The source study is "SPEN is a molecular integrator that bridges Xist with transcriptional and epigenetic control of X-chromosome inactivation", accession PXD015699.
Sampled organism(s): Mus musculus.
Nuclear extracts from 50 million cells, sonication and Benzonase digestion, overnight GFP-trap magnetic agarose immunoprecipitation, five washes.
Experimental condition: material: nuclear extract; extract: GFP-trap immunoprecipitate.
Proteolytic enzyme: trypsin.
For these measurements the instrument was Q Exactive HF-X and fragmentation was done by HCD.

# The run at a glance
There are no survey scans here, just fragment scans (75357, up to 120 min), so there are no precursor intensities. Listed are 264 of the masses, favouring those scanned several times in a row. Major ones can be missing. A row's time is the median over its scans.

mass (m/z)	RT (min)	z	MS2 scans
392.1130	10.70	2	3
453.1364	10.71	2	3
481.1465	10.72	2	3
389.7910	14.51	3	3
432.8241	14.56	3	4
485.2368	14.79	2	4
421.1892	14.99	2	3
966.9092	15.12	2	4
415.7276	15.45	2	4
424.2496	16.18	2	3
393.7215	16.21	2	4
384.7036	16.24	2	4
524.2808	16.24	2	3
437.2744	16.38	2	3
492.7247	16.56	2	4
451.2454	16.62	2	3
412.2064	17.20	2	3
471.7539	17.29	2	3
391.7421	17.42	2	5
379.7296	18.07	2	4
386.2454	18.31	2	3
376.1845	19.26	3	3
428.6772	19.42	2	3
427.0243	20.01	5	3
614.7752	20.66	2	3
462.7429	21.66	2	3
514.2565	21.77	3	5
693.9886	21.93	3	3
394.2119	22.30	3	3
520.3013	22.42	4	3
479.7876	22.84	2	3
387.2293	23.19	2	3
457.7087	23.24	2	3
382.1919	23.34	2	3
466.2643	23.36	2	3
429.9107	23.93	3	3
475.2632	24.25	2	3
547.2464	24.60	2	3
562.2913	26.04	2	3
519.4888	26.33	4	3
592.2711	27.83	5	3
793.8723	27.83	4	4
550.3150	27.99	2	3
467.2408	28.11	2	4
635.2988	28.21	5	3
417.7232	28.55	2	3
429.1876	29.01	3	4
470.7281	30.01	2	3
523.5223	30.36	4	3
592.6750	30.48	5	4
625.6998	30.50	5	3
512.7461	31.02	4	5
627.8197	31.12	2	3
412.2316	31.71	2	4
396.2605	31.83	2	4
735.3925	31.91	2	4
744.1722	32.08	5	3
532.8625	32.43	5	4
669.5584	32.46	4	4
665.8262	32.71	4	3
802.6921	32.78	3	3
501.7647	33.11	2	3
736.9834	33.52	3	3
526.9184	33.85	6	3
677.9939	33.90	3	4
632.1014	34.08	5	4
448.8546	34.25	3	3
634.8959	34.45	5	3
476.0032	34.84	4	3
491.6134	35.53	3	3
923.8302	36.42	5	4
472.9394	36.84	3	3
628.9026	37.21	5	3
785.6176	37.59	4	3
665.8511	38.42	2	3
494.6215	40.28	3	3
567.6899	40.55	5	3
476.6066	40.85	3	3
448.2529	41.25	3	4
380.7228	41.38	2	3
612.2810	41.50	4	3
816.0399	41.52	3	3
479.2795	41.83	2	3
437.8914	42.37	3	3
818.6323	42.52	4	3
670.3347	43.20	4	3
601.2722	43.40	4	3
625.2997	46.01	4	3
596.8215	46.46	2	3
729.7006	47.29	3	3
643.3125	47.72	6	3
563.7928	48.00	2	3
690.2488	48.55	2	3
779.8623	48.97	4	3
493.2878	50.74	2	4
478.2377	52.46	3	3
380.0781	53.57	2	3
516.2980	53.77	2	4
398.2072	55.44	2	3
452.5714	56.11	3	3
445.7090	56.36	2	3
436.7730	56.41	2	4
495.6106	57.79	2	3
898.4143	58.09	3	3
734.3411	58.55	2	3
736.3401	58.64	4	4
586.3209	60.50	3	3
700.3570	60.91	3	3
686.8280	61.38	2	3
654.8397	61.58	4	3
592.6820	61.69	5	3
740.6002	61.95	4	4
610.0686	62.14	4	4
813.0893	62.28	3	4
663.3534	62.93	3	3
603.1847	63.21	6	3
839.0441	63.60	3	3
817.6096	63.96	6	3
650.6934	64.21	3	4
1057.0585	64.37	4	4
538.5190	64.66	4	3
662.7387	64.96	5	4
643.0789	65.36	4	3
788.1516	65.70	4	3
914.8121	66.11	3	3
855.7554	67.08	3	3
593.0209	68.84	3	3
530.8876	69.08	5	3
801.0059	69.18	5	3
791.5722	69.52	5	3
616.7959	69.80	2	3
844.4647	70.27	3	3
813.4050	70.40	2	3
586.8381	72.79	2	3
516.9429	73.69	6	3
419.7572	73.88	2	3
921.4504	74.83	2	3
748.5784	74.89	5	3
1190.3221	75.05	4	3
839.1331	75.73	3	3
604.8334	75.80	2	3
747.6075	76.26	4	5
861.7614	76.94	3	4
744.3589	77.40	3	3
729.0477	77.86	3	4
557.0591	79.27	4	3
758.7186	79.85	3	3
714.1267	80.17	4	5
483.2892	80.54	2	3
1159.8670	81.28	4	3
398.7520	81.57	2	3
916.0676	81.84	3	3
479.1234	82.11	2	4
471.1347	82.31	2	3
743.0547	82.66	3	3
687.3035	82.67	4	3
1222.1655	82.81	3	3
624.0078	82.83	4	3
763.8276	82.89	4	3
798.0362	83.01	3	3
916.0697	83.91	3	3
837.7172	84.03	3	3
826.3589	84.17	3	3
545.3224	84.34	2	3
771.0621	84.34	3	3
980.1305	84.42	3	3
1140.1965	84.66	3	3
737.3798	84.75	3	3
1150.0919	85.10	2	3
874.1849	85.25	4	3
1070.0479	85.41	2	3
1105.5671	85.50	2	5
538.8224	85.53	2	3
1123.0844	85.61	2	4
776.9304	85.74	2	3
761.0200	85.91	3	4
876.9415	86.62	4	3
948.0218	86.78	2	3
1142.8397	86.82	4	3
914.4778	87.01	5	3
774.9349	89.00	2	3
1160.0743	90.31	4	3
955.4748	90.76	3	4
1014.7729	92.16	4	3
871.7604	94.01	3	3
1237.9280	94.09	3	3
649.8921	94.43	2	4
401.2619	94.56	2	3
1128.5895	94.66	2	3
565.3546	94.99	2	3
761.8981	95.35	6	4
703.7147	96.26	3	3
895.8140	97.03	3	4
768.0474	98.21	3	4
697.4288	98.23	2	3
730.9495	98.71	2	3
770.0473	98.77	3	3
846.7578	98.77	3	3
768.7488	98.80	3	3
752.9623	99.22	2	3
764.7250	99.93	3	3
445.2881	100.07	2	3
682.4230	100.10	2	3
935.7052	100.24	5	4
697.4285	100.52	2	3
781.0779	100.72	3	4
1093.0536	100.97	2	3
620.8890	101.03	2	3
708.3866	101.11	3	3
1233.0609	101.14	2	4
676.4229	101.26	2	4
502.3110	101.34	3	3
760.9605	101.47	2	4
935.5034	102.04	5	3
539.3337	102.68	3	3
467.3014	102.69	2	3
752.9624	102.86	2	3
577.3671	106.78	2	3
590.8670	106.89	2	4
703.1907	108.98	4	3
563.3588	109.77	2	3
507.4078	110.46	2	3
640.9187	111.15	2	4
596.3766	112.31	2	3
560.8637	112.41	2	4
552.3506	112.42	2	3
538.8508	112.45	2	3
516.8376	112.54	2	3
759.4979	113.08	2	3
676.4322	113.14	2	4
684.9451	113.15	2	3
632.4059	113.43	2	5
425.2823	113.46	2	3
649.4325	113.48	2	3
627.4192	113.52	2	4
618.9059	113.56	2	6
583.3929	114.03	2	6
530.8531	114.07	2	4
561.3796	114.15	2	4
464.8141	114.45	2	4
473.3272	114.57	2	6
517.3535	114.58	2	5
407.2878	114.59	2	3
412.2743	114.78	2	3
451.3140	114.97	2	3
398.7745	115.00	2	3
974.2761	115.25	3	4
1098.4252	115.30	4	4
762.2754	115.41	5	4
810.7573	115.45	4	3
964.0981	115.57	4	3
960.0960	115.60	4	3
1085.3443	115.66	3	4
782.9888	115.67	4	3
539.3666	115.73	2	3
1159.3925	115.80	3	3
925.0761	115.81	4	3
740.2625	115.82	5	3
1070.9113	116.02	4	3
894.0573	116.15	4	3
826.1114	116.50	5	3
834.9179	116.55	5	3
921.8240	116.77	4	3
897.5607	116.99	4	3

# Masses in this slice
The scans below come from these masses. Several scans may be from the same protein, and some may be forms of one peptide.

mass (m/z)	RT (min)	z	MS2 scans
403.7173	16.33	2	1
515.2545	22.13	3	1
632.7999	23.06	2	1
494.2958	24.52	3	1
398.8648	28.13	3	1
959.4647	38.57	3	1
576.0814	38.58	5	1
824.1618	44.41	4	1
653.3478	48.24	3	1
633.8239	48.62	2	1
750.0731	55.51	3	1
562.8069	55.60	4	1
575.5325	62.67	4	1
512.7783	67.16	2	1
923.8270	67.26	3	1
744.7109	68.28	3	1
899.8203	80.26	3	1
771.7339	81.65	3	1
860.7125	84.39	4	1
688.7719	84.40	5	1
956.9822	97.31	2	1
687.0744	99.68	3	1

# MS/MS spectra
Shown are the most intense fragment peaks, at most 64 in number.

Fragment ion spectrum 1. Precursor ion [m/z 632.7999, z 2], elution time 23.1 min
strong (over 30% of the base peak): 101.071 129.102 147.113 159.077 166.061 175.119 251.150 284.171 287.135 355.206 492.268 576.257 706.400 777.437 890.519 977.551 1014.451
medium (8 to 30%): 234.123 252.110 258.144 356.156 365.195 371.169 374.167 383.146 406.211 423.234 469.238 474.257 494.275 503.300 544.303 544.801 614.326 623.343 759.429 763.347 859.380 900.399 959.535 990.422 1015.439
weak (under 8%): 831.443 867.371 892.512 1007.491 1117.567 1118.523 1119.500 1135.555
Rank 1: IHNHMPEMQK [0.99]
Labelled peaks: {"101.071": "Imm-Q", "129.102": "y1-H2O+", "147.113": "y1+", "251.150": "b2+", "258.144": "y2-NH3+", "365.195": "b3+", "383.146": "int NHM", "406.211": "y3+", "576.257": "y9++", "763.347": "y6+", "859.380": "b7+", "900.399": "y7+", "990.422": "b8+", "1014.451": "y8+"}
Probably co-isolated: TGQSLATLHAHK, 2+, precursor 632.34. Ions: b2+ 159.077, y2+ 284.171, b3+ 287.135, y3+ 355.206, b4+ 374.167, y4+ 492.268, y6+ 706.400, y7+ 777.437, y8+ 890.519, y9+ 977.551, b11+ 1117.567

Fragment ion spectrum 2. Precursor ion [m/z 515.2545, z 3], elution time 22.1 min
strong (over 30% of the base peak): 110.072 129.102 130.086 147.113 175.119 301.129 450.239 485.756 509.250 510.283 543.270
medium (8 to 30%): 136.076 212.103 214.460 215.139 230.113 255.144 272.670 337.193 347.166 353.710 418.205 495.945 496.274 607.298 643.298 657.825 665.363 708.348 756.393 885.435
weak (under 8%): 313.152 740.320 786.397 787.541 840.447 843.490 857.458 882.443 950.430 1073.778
Rank 1: QTTQDAPEEVRNR [0.99]
Labelled peaks: {"175.119": "y1+", "212.103": "b2-H2O+", "230.113": "b2+", "272.670": "y4++", "313.152": "b3-H2O+", "337.193": "y5++", "450.239": "y7++", "485.756": "y8++", "509.250": "precursor-H2O+++", "543.270": "y9++", "607.298": "y10++", "657.825": "y11++", "708.348": "y12++", "882.443": "y7-NH3+"}

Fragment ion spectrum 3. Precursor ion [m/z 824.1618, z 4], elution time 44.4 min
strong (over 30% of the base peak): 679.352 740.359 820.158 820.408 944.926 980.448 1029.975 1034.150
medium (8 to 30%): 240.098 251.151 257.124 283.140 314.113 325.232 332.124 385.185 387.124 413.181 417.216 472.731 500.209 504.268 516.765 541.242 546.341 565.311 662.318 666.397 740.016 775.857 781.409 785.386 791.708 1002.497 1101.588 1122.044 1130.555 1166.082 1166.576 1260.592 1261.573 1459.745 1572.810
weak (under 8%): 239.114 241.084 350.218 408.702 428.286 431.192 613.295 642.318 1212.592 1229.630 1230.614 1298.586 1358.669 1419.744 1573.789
Rank 1: HLVTNNPGQAQQSDSAAITEQLATDQGGPSKK with an M+2 precursor [0.90]
Labelled peaks: {"251.151": "b2+", "257.124": "int GQA", "283.140": "int PGQ", "350.218": "b3+", "385.185": "int GQAQ", "408.702": "b8-NH3++", "417.216": "b8++", "472.731": "b9-NH3++", "516.765": "b10++", "565.311": "b5+", "662.318": "b6-NH3+", "679.352": "b6+", "820.408": "y24+++", "1002.497": "y20++", "1101.588": "y11+", "1122.044": "y22-NH3++", "1130.555": "y22++", "1166.082": "y23++", "1166.576": "y23++ isotope", "1459.745": "y14+", "1572.810": "y15+"}

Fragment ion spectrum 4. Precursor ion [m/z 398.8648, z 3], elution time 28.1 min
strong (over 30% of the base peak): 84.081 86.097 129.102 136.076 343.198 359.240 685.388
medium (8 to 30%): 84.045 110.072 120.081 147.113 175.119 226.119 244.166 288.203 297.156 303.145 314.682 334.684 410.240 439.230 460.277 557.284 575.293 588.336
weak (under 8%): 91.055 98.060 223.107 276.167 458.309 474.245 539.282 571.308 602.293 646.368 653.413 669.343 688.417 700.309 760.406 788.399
Rank 1: KFSETYYTR [0.98]
Labelled peaks: {"84.045": "Imm-E-H2O", "84.081": "Imm-K-NH3", "120.081": "Imm-F", "136.076": "Imm-Y", "175.119": "y1+", "276.167": "b2+", "439.230": "y3+", "575.293": "b5-H2O+", "602.293": "y4+"}

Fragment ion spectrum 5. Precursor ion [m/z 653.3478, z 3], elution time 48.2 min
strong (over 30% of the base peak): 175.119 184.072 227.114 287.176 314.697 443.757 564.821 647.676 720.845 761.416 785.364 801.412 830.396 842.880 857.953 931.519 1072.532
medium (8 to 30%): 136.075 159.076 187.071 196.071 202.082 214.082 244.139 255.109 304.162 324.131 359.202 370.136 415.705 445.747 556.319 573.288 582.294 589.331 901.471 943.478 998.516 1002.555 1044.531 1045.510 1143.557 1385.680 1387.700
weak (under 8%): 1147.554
Rank 1: SRLSEQELEALELRER [0.99]
Labelled peaks: {"175.119": "y1+", "227.114": "b2-NH3+", "244.139": "b2+", "287.176": "y4++", "304.162": "y2+", "415.705": "b7++", "443.757": "y7++", "556.319": "y4-NH3+", "564.821": "y9++", "573.288": "b5+", "647.676": "precursor-NH3+++", "801.412": "y13++", "830.396": "b7+", "857.953": "y14++", "943.478": "b8+", "998.516": "y8-NH3+", "1044.531": "a9+", "1072.532": "b9+", "1143.557": "b10+", "1385.680": "b12+"}

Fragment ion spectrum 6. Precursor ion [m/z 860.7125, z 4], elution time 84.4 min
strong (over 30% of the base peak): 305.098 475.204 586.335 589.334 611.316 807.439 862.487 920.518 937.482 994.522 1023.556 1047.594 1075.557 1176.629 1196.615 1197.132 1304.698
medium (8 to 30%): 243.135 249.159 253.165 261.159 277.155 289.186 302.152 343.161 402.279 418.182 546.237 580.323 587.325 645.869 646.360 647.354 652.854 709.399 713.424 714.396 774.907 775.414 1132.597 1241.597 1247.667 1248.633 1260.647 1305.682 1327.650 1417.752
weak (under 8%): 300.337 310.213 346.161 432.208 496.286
Rank 1: LRPEDPVLKELYLSWGSILERDGHYAIAAK [0.90]
Labelled peaks: {"253.165": "b2-NH3+", "289.186": "y3+", "310.213": "int PVL", "402.279": "y4+", "496.286": "b4+", "580.323": "b10-H2O++", "589.334": "b10++", "611.316": "b5+", "645.869": "b11++", "807.439": "b7+", "920.518": "b8+", "937.482": "y17++", "1075.557": "y19++", "1196.615": "y21++", "1260.647": "y22++", "1305.682": "b22++"}

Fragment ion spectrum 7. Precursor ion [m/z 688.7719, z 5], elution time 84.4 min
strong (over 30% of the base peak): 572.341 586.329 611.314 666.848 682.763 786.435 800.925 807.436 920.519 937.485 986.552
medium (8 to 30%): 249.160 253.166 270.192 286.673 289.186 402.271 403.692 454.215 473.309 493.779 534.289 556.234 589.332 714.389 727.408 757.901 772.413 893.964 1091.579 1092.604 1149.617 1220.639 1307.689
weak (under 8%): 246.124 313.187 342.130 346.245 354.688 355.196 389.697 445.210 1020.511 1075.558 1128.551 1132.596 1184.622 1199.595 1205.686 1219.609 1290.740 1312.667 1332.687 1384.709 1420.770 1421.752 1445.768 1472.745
Same neutral mass as scan 6, in a different charge state and at about the same time. The peaks in common include that scan's b5+, b7+, b8+, b10++, y3+, y4+, y17++ and y19++.
Rank 1: LRPEDPVLKELYLSWGSILERDGHYAIAAK [0.98]
Labelled peaks: {"253.166": "b2-NH3+", "270.192": "b2+", "289.186": "y3+", "342.130": "int PED", "354.688": "b6++", "402.271": "y4+", "473.309": "y5+", "534.289": "y15+++", "589.332": "b10++", "611.314": "b5+", "727.408": "b12++", "772.413": "y14++", "800.925": "y15++", "807.436": "b7+", "893.964": "y16++", "920.519": "b8+", "937.485": "y17++", "1075.558": "y19++", "1290.740": "b11+"}

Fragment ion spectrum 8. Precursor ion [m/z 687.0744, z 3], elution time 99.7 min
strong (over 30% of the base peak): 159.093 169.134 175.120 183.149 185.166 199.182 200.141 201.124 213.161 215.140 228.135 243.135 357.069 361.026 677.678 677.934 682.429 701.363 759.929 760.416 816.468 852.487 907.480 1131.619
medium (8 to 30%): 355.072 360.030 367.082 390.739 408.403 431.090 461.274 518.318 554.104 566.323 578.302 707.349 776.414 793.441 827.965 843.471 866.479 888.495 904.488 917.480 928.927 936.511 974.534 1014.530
Rank 1: unassigned

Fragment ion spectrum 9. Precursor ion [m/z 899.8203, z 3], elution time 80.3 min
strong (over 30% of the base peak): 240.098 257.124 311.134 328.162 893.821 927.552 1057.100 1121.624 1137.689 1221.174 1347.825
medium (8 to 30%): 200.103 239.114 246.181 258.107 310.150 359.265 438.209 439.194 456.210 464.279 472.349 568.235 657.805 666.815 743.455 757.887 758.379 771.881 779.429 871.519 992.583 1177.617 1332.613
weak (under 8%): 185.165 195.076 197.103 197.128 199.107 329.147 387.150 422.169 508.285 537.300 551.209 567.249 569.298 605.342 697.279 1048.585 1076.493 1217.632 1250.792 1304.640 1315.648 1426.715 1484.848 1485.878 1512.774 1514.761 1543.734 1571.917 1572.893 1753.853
Rank 1: QQAQEEELGISHPIPLPSAAELLVK [0.99]
Labelled peaks: {"200.103": "int QA", "239.114": "b2-H2O+", "240.098": "b2-NH3+", "246.181": "y2+", "257.124": "b2+", "258.107": "int QE", "310.150": "b3-H2O+", "311.134": "b3-NH3+", "328.162": "b3+", "329.147": "int AQE", "359.265": "y3+", "387.150": "int QEE", "438.209": "b4-H2O+", "439.194": "b4-NH3+", "456.210": "int PSAAE", "464.279": "y9++", "472.349": "y4+", "537.300": "int PLPSAA", "567.249": "b5-H2O+", "568.235": "b5-NH3+", "569.298": "int PSAAEL", "666.815": "b12-H2O++", "697.279": "b6-NH3+", "771.881": "b14-H2O++", "871.519": "y17++", "893.821": "precursor-H2O+++", "927.552": "y9+", "992.583": "y19++", "1048.585": "y20-NH3++", "1057.100": "y20++", "1121.624": "y21++", "1137.689": "y11+", "1217.632": "b23-H2O++", "1221.174": "y23++", "1332.613": "b12-H2O+", "1347.825": "y13+", "1543.734": "b14-NH3+", "1571.917": "y15+"}

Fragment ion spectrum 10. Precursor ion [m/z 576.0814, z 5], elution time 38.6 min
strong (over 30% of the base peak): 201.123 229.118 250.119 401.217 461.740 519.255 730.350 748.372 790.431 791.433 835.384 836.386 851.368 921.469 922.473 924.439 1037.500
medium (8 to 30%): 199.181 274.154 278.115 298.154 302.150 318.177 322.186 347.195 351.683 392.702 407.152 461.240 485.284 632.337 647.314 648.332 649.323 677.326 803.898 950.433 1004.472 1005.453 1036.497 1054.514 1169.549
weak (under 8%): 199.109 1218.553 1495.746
Rank 1: KQFDAGTVNYEQPTKDGIDHSNIGNK [0.90]
Labelled peaks: {"318.177": "y3+", "519.255": "b4+", "632.337": "y6+", "647.314": "b6+", "649.323": "y12++", "677.326": "y18+++", "730.350": "b7-H2O+", "748.372": "b7+", "803.898": "y15-NH3++", "1036.497": "y10-H2O+", "1037.500": "y10-NH3+", "1054.514": "y10+", "1169.549": "y11+", "1495.746": "y14+"}

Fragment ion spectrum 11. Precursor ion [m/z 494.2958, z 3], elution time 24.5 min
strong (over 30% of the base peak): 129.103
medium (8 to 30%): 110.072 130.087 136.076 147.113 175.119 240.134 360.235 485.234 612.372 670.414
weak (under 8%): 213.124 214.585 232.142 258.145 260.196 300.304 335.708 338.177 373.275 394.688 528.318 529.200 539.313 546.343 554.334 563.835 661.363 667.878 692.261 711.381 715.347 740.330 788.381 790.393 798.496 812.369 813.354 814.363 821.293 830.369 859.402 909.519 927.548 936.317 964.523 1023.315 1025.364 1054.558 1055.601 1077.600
Rank 1: KEPAKEKPEALLK [0.99]
Labelled peaks: {"129.103": "y1-H2O+", "130.087": "y1-NH3+", "147.113": "y1+", "240.134": "b2-H2O+", "258.145": "b2+", "260.196": "y2+", "335.708": "y6++", "338.177": "b3-NH3+", "373.275": "y3+", "528.318": "y9++", "554.334": "b5+", "563.835": "y10++", "612.372": "y11++", "667.878": "b12++", "670.414": "y6+", "798.496": "y7+", "927.548": "y8+"}

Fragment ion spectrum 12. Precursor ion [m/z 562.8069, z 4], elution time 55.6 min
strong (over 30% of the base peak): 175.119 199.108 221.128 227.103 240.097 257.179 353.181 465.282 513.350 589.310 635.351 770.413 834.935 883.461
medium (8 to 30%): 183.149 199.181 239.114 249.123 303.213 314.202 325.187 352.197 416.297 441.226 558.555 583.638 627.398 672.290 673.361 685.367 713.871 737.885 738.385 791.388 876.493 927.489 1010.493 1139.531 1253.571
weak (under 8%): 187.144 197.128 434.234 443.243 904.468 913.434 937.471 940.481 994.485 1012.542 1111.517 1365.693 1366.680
Rank 1: QQLLPELVRNGDEENPLKR [0.99]
Labelled peaks: {"175.119": "y1+", "199.108": "int PE-CO", "227.103": "int PE", "239.114": "b2-H2O+", "240.097": "b2-NH3+", "257.179": "y4++", "303.213": "y2+", "314.202": "y5++", "325.187": "int NPL", "352.197": "b3-H2O+", "353.181": "y9+++", "416.297": "y3+", "434.234": "y7-H2O++", "443.243": "y7++", "465.282": "b4-H2O+", "513.350": "y4+", "589.310": "y15+++", "627.398": "y5+", "673.361": "b12-H2O++", "713.871": "y12++", "737.885": "b13-H2O++", "738.385": "b13-H2O++ isotope", "770.413": "y13++", "834.935": "y14++", "883.461": "y15++"}

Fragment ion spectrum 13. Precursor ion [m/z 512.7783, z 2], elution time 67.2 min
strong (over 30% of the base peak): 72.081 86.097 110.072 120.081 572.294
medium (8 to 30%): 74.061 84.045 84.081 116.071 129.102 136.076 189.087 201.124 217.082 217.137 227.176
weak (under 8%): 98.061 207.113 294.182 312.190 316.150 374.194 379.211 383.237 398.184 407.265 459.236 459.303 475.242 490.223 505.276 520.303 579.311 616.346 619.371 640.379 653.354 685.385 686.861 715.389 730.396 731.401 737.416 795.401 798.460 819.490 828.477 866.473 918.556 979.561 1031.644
Rank 1: no reliable match

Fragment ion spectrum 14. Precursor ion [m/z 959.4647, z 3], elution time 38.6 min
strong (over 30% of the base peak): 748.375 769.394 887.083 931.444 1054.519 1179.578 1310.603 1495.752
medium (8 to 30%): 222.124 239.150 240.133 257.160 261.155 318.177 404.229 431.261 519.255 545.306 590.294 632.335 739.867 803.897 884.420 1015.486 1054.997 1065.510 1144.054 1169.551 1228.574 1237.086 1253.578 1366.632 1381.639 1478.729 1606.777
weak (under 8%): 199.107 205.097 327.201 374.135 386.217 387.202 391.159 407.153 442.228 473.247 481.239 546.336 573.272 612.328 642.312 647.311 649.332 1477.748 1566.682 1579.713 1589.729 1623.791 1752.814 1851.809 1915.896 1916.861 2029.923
The same neutral mass as scan 10, at another charge and at about the same time. The peaks in common include scan 10's b4+, b6+, y3+, y6+, y10+, y11+, y12++ and y14+.
Rank 1: KQFDAGTVNYEQPTKDGIDHSNIGNK [0.99]
Labelled peaks: {"199.107": "int PT", "239.150": "b2-H2O+", "240.133": "b2-NH3+", "257.160": "b2+", "261.155": "y2+", "318.177": "y3+", "327.201": "int PTK", "386.217": "b3-H2O+", "387.202": "b3-NH3+", "391.159": "int QFD", "404.229": "b3+", "407.153": "int NYE", "431.261": "y4+", "442.228": "int PTKD", "481.239": "b9++", "519.255": "b4+", "545.306": "y5+", "573.272": "b5-NH3+", "590.294": "b5+", "632.335": "y6+", "647.311": "b6+", "649.332": "y12++", "739.867": "y14-NH3++", "769.394": "y7+", "803.897": "y15-NH3++", "884.420": "y8+", "931.444": "b17-H2O++", "1015.486": "y18++", "1054.519": "y10+", "1144.054": "y21++", "1169.551": "y11+", "1179.578": "y22++", "1228.574": "y23-NH3++", "1237.086": "y23++", "1253.578": "b11+", "1310.603": "y24++", "1381.639": "b12+", "1477.748": "y14-H2O+", "1478.729": "y14-NH3+", "1495.752": "y14+", "1606.777": "y15-NH3+", "1623.791": "y15+", "1915.896": "y17+"}

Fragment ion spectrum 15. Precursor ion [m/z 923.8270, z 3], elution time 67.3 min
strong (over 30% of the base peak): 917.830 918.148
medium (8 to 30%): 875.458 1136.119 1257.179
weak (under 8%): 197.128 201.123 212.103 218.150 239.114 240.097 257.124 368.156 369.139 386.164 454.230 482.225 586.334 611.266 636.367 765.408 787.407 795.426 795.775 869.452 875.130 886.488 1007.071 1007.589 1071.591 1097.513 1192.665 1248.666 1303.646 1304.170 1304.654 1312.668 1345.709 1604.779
Rank 1: unassigned

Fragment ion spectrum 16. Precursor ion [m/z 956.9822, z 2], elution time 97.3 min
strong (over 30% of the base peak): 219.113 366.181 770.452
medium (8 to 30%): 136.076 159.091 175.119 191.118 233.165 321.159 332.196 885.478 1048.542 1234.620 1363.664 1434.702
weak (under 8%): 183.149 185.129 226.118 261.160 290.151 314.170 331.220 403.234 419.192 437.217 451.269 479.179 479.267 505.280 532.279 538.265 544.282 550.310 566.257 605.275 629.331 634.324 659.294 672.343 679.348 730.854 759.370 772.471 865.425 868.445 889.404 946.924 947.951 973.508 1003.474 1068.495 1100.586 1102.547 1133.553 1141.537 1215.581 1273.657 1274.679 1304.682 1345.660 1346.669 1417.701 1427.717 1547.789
Rank 1: FAFIAEWYDPNASLLR [0.99]
Labelled peaks: {"136.076": "Imm-Y", "159.091": "Imm-W", "175.119": "y1+", "185.129": "int IA", "191.118": "a2+", "219.113": "b2+", "233.165": "int FI-CO", "261.160": "int FI", "314.170": "int IAE", "332.196": "int AFI", "366.181": "b3+", "403.234": "int AFIA", "451.269": "a4+", "479.267": "b4+", "679.348": "b6+", "770.452": "y7+", "865.425": "b7+", "868.445": "y8-NH3+", "885.478": "y8+", "1048.542": "y9+", "1234.620": "y10+", "1345.660": "y11-H2O+", "1363.664": "y11+", "1434.702": "y12+", "1547.789": "y13+"}

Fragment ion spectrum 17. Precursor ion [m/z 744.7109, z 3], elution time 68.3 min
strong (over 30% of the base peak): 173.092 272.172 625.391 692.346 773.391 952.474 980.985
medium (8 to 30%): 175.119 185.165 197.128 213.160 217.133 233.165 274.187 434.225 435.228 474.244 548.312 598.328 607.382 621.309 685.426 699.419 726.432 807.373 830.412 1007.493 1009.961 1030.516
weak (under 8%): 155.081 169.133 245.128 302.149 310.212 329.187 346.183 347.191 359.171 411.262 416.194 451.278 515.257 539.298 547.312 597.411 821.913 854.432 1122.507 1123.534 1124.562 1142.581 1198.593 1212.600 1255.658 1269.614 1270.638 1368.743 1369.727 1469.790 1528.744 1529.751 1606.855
Rank 1: TAVGPFNPGRIDVTDAFQNGR [0.99]
Labelled peaks: {"155.081": "b2-H2O+", "173.092": "b2+", "175.119": "y1+", "217.133": "int PF-CO", "245.128": "int PF", "302.149": "int GPF", "346.183": "y3+", "359.171": "int PFN", "416.194": "int GPFN", "474.244": "y4+", "621.309": "y5+", "692.346": "y6+", "773.391": "y14++", "807.373": "y7+", "830.412": "y15++", "952.474": "y17++", "980.985": "y18++", "1007.493": "y9+", "1030.516": "y19++", "1122.507": "y10+", "1528.744": "y14-NH3+", "1529.751": "y14-NH3+ isotope"}

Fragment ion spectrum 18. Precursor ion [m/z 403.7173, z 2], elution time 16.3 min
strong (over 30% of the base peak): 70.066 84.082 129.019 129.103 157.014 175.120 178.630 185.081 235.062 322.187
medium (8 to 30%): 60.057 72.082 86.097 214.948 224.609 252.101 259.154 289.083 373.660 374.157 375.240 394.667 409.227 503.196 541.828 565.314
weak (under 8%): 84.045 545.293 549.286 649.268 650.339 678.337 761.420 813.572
Rank 1: KGNNAFR [0.90]
Labelled peaks: {"84.082": "Imm-K-NH3", "175.120": "y1+", "322.187": "y2+", "678.337": "y6+"}

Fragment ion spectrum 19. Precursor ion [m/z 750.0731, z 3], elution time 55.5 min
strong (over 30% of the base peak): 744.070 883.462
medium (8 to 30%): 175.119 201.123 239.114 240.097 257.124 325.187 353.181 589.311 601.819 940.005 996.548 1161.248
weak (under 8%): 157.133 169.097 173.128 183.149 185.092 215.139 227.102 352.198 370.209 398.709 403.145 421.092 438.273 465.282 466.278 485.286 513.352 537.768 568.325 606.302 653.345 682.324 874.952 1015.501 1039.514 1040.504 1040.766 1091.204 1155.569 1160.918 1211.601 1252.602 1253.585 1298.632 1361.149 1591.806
Same neutral mass as scan 12, at another charge and at about the same time. Recurring here: that scan's y1+, y4+ and y15++.
Rank 1: QQLLPELVRNGDEENPLKR [0.90]
Labelled peaks: {"175.119": "y1+", "227.102": "int PE", "239.114": "b2-H2O+", "240.097": "b2-NH3+", "257.124": "b2+", "325.187": "int NPL", "352.198": "b3-H2O+", "353.181": "b3-NH3+", "370.209": "b3+", "465.282": "b4-H2O+", "513.352": "y4+", "744.070": "precursor-H2O+++", "874.952": "y15-NH3++", "883.462": "y15++", "940.005": "y16++", "996.548": "y17++", "1039.514": "y9-H2O+", "1040.504": "y9-NH3+"}

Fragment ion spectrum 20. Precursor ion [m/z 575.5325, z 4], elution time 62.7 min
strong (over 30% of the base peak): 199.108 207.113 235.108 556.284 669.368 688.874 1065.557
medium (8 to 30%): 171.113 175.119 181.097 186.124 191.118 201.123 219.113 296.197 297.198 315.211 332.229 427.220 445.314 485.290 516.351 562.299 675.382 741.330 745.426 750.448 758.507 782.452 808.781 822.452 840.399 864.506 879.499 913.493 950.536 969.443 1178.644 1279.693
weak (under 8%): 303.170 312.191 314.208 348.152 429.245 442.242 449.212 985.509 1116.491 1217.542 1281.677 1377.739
Rank 1: RYELLFYPTDGSVEMHDVK [0.90]
Labelled peaks: {"449.212": "b3+", "562.299": "b4+", "675.382": "b5+", "741.330": "y6-NH3+", "822.452": "b6+", "840.399": "y7-NH3+", "985.509": "b7+", "1065.557": "b8-NH3+", "1116.491": "y10+", "1217.542": "y11+"}

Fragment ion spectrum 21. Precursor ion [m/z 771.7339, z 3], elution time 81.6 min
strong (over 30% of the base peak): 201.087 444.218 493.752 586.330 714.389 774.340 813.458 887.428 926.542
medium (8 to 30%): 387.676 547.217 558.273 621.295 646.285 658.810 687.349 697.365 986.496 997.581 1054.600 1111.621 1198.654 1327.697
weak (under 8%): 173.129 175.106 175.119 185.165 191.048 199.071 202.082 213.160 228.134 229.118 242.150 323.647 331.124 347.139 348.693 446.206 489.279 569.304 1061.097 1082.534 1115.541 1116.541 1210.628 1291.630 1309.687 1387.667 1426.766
Rank 1: M[+15.9949]QQVEAALQPETLRRWGQR [0.60]
Labelled peaks: {"175.119": "y1+", "774.340": "b7+", "887.428": "b8+", "1054.600": "y8-H2O+", "1426.766": "y11+"}

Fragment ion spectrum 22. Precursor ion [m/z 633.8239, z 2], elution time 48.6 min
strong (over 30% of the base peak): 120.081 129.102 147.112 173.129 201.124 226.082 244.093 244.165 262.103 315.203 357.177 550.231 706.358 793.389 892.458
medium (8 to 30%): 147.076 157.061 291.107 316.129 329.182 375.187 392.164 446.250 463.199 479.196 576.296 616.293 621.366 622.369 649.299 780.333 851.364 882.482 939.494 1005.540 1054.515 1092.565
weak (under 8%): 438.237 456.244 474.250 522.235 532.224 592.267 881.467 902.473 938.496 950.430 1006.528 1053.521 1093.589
Rank 1: SSSLVSPYMAPK [0.99]
Labelled peaks: {"129.102": "y1-H2O+", "147.076": "a2+", "147.112": "y1+", "157.061": "b2-H2O+", "173.129": "int SL-CO", "201.124": "int SL", "244.093": "b3-H2O+", "244.165": "y2+", "262.103": "b3+", "315.203": "y3+", "357.177": "b4-H2O+", "375.187": "b4+", "392.164": "int PYM", "456.244": "b5-H2O+", "463.199": "int PYMA", "474.250": "b5+", "479.196": "int SPYM", "706.358": "y6+", "793.389": "y7+", "892.458": "y8+", "1005.540": "y9+", "1092.565": "y10+"}

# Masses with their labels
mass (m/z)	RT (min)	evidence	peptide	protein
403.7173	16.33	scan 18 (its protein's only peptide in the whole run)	KGNNAFR	Irf2 (rests on one peptide)
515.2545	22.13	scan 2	QTTQDAPEEVRNR	Cwc15
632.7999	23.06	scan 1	IHNHMPEMQK	Oxa1l
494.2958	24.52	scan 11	KEPAKEKPEALLK	Gemin5
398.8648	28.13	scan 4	KFSETYYTR	Zmym5
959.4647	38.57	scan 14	KQFDAGTVNYEQPTKDGIDHSNIGNK	Rbm5
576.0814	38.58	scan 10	KQFDAGTVNYEQPTKDGIDHSNIGNK	Rbm5
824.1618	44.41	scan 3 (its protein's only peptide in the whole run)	HLVTNNPGQAQQSDSAAITEQLATDQGGPSKK with an M+2 precursor	Slx4ip (rests on one peptide)
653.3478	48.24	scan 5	SRLSEQELEALELRER	Rbm5
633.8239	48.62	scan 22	SSSLVSPYMAPK	Nme7
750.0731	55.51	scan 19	QQLLPELVRNGDEENPLKR	Rbm5
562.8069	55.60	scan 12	QQLLPELVRNGDEENPLKR	Rbm5
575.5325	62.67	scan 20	RYELLFYPTDGSVEMHDVK	Nme7
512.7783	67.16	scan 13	unknown	-
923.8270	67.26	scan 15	unknown	-
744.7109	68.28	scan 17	TAVGPFNPGRIDVTDAFQNGR	Zmym5
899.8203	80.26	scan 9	QQAQEEELGISHPIPLPSAAELLVK	Dmrt1
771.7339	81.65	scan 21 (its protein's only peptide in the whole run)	M[+15.9949]QQVEAALQPETLRRWGQR (uncertain)	Serpina11, if the peptide is right (rests on one peptide)
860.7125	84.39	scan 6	LRPEDPVLKELYLSWGSILERDGHYAIAAK	Gemin5
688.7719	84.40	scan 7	LRPEDPVLKELYLSWGSILERDGHYAIAAK	Gemin5
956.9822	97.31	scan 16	FAFIAEWYDPNASLLR	Nme7
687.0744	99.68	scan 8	unknown	-

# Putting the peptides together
- Scans 4 and 17: 2 peptides of Zinc finger MYM-type protein 5 (Zmym5, Q3U2E2). These scans cover residues 138-158 and 523-531 of its 627 residues.
- Scans 5, 10, 12, 14 and 19: 3 peptides of RNA-binding protein 5 (Rbm5, Q91YE7). These scans cover residues 596-614, 682-697 and 724-749 of its 815 residues.
- Scans 6, 7 and 11: 2 peptides of Gem-associated protein 5 (Gemin5, Q8BX17). These scans cover residues 827-839 and 1014-1043 of its 1502 residues.
- Scans 16, 20 and 22: 3 peptides of Nucleoside diphosphate kinase homolog 7 (Nme7, Q9QXL8). These scans cover residues 9-20 and 26-60 of its 395 residues.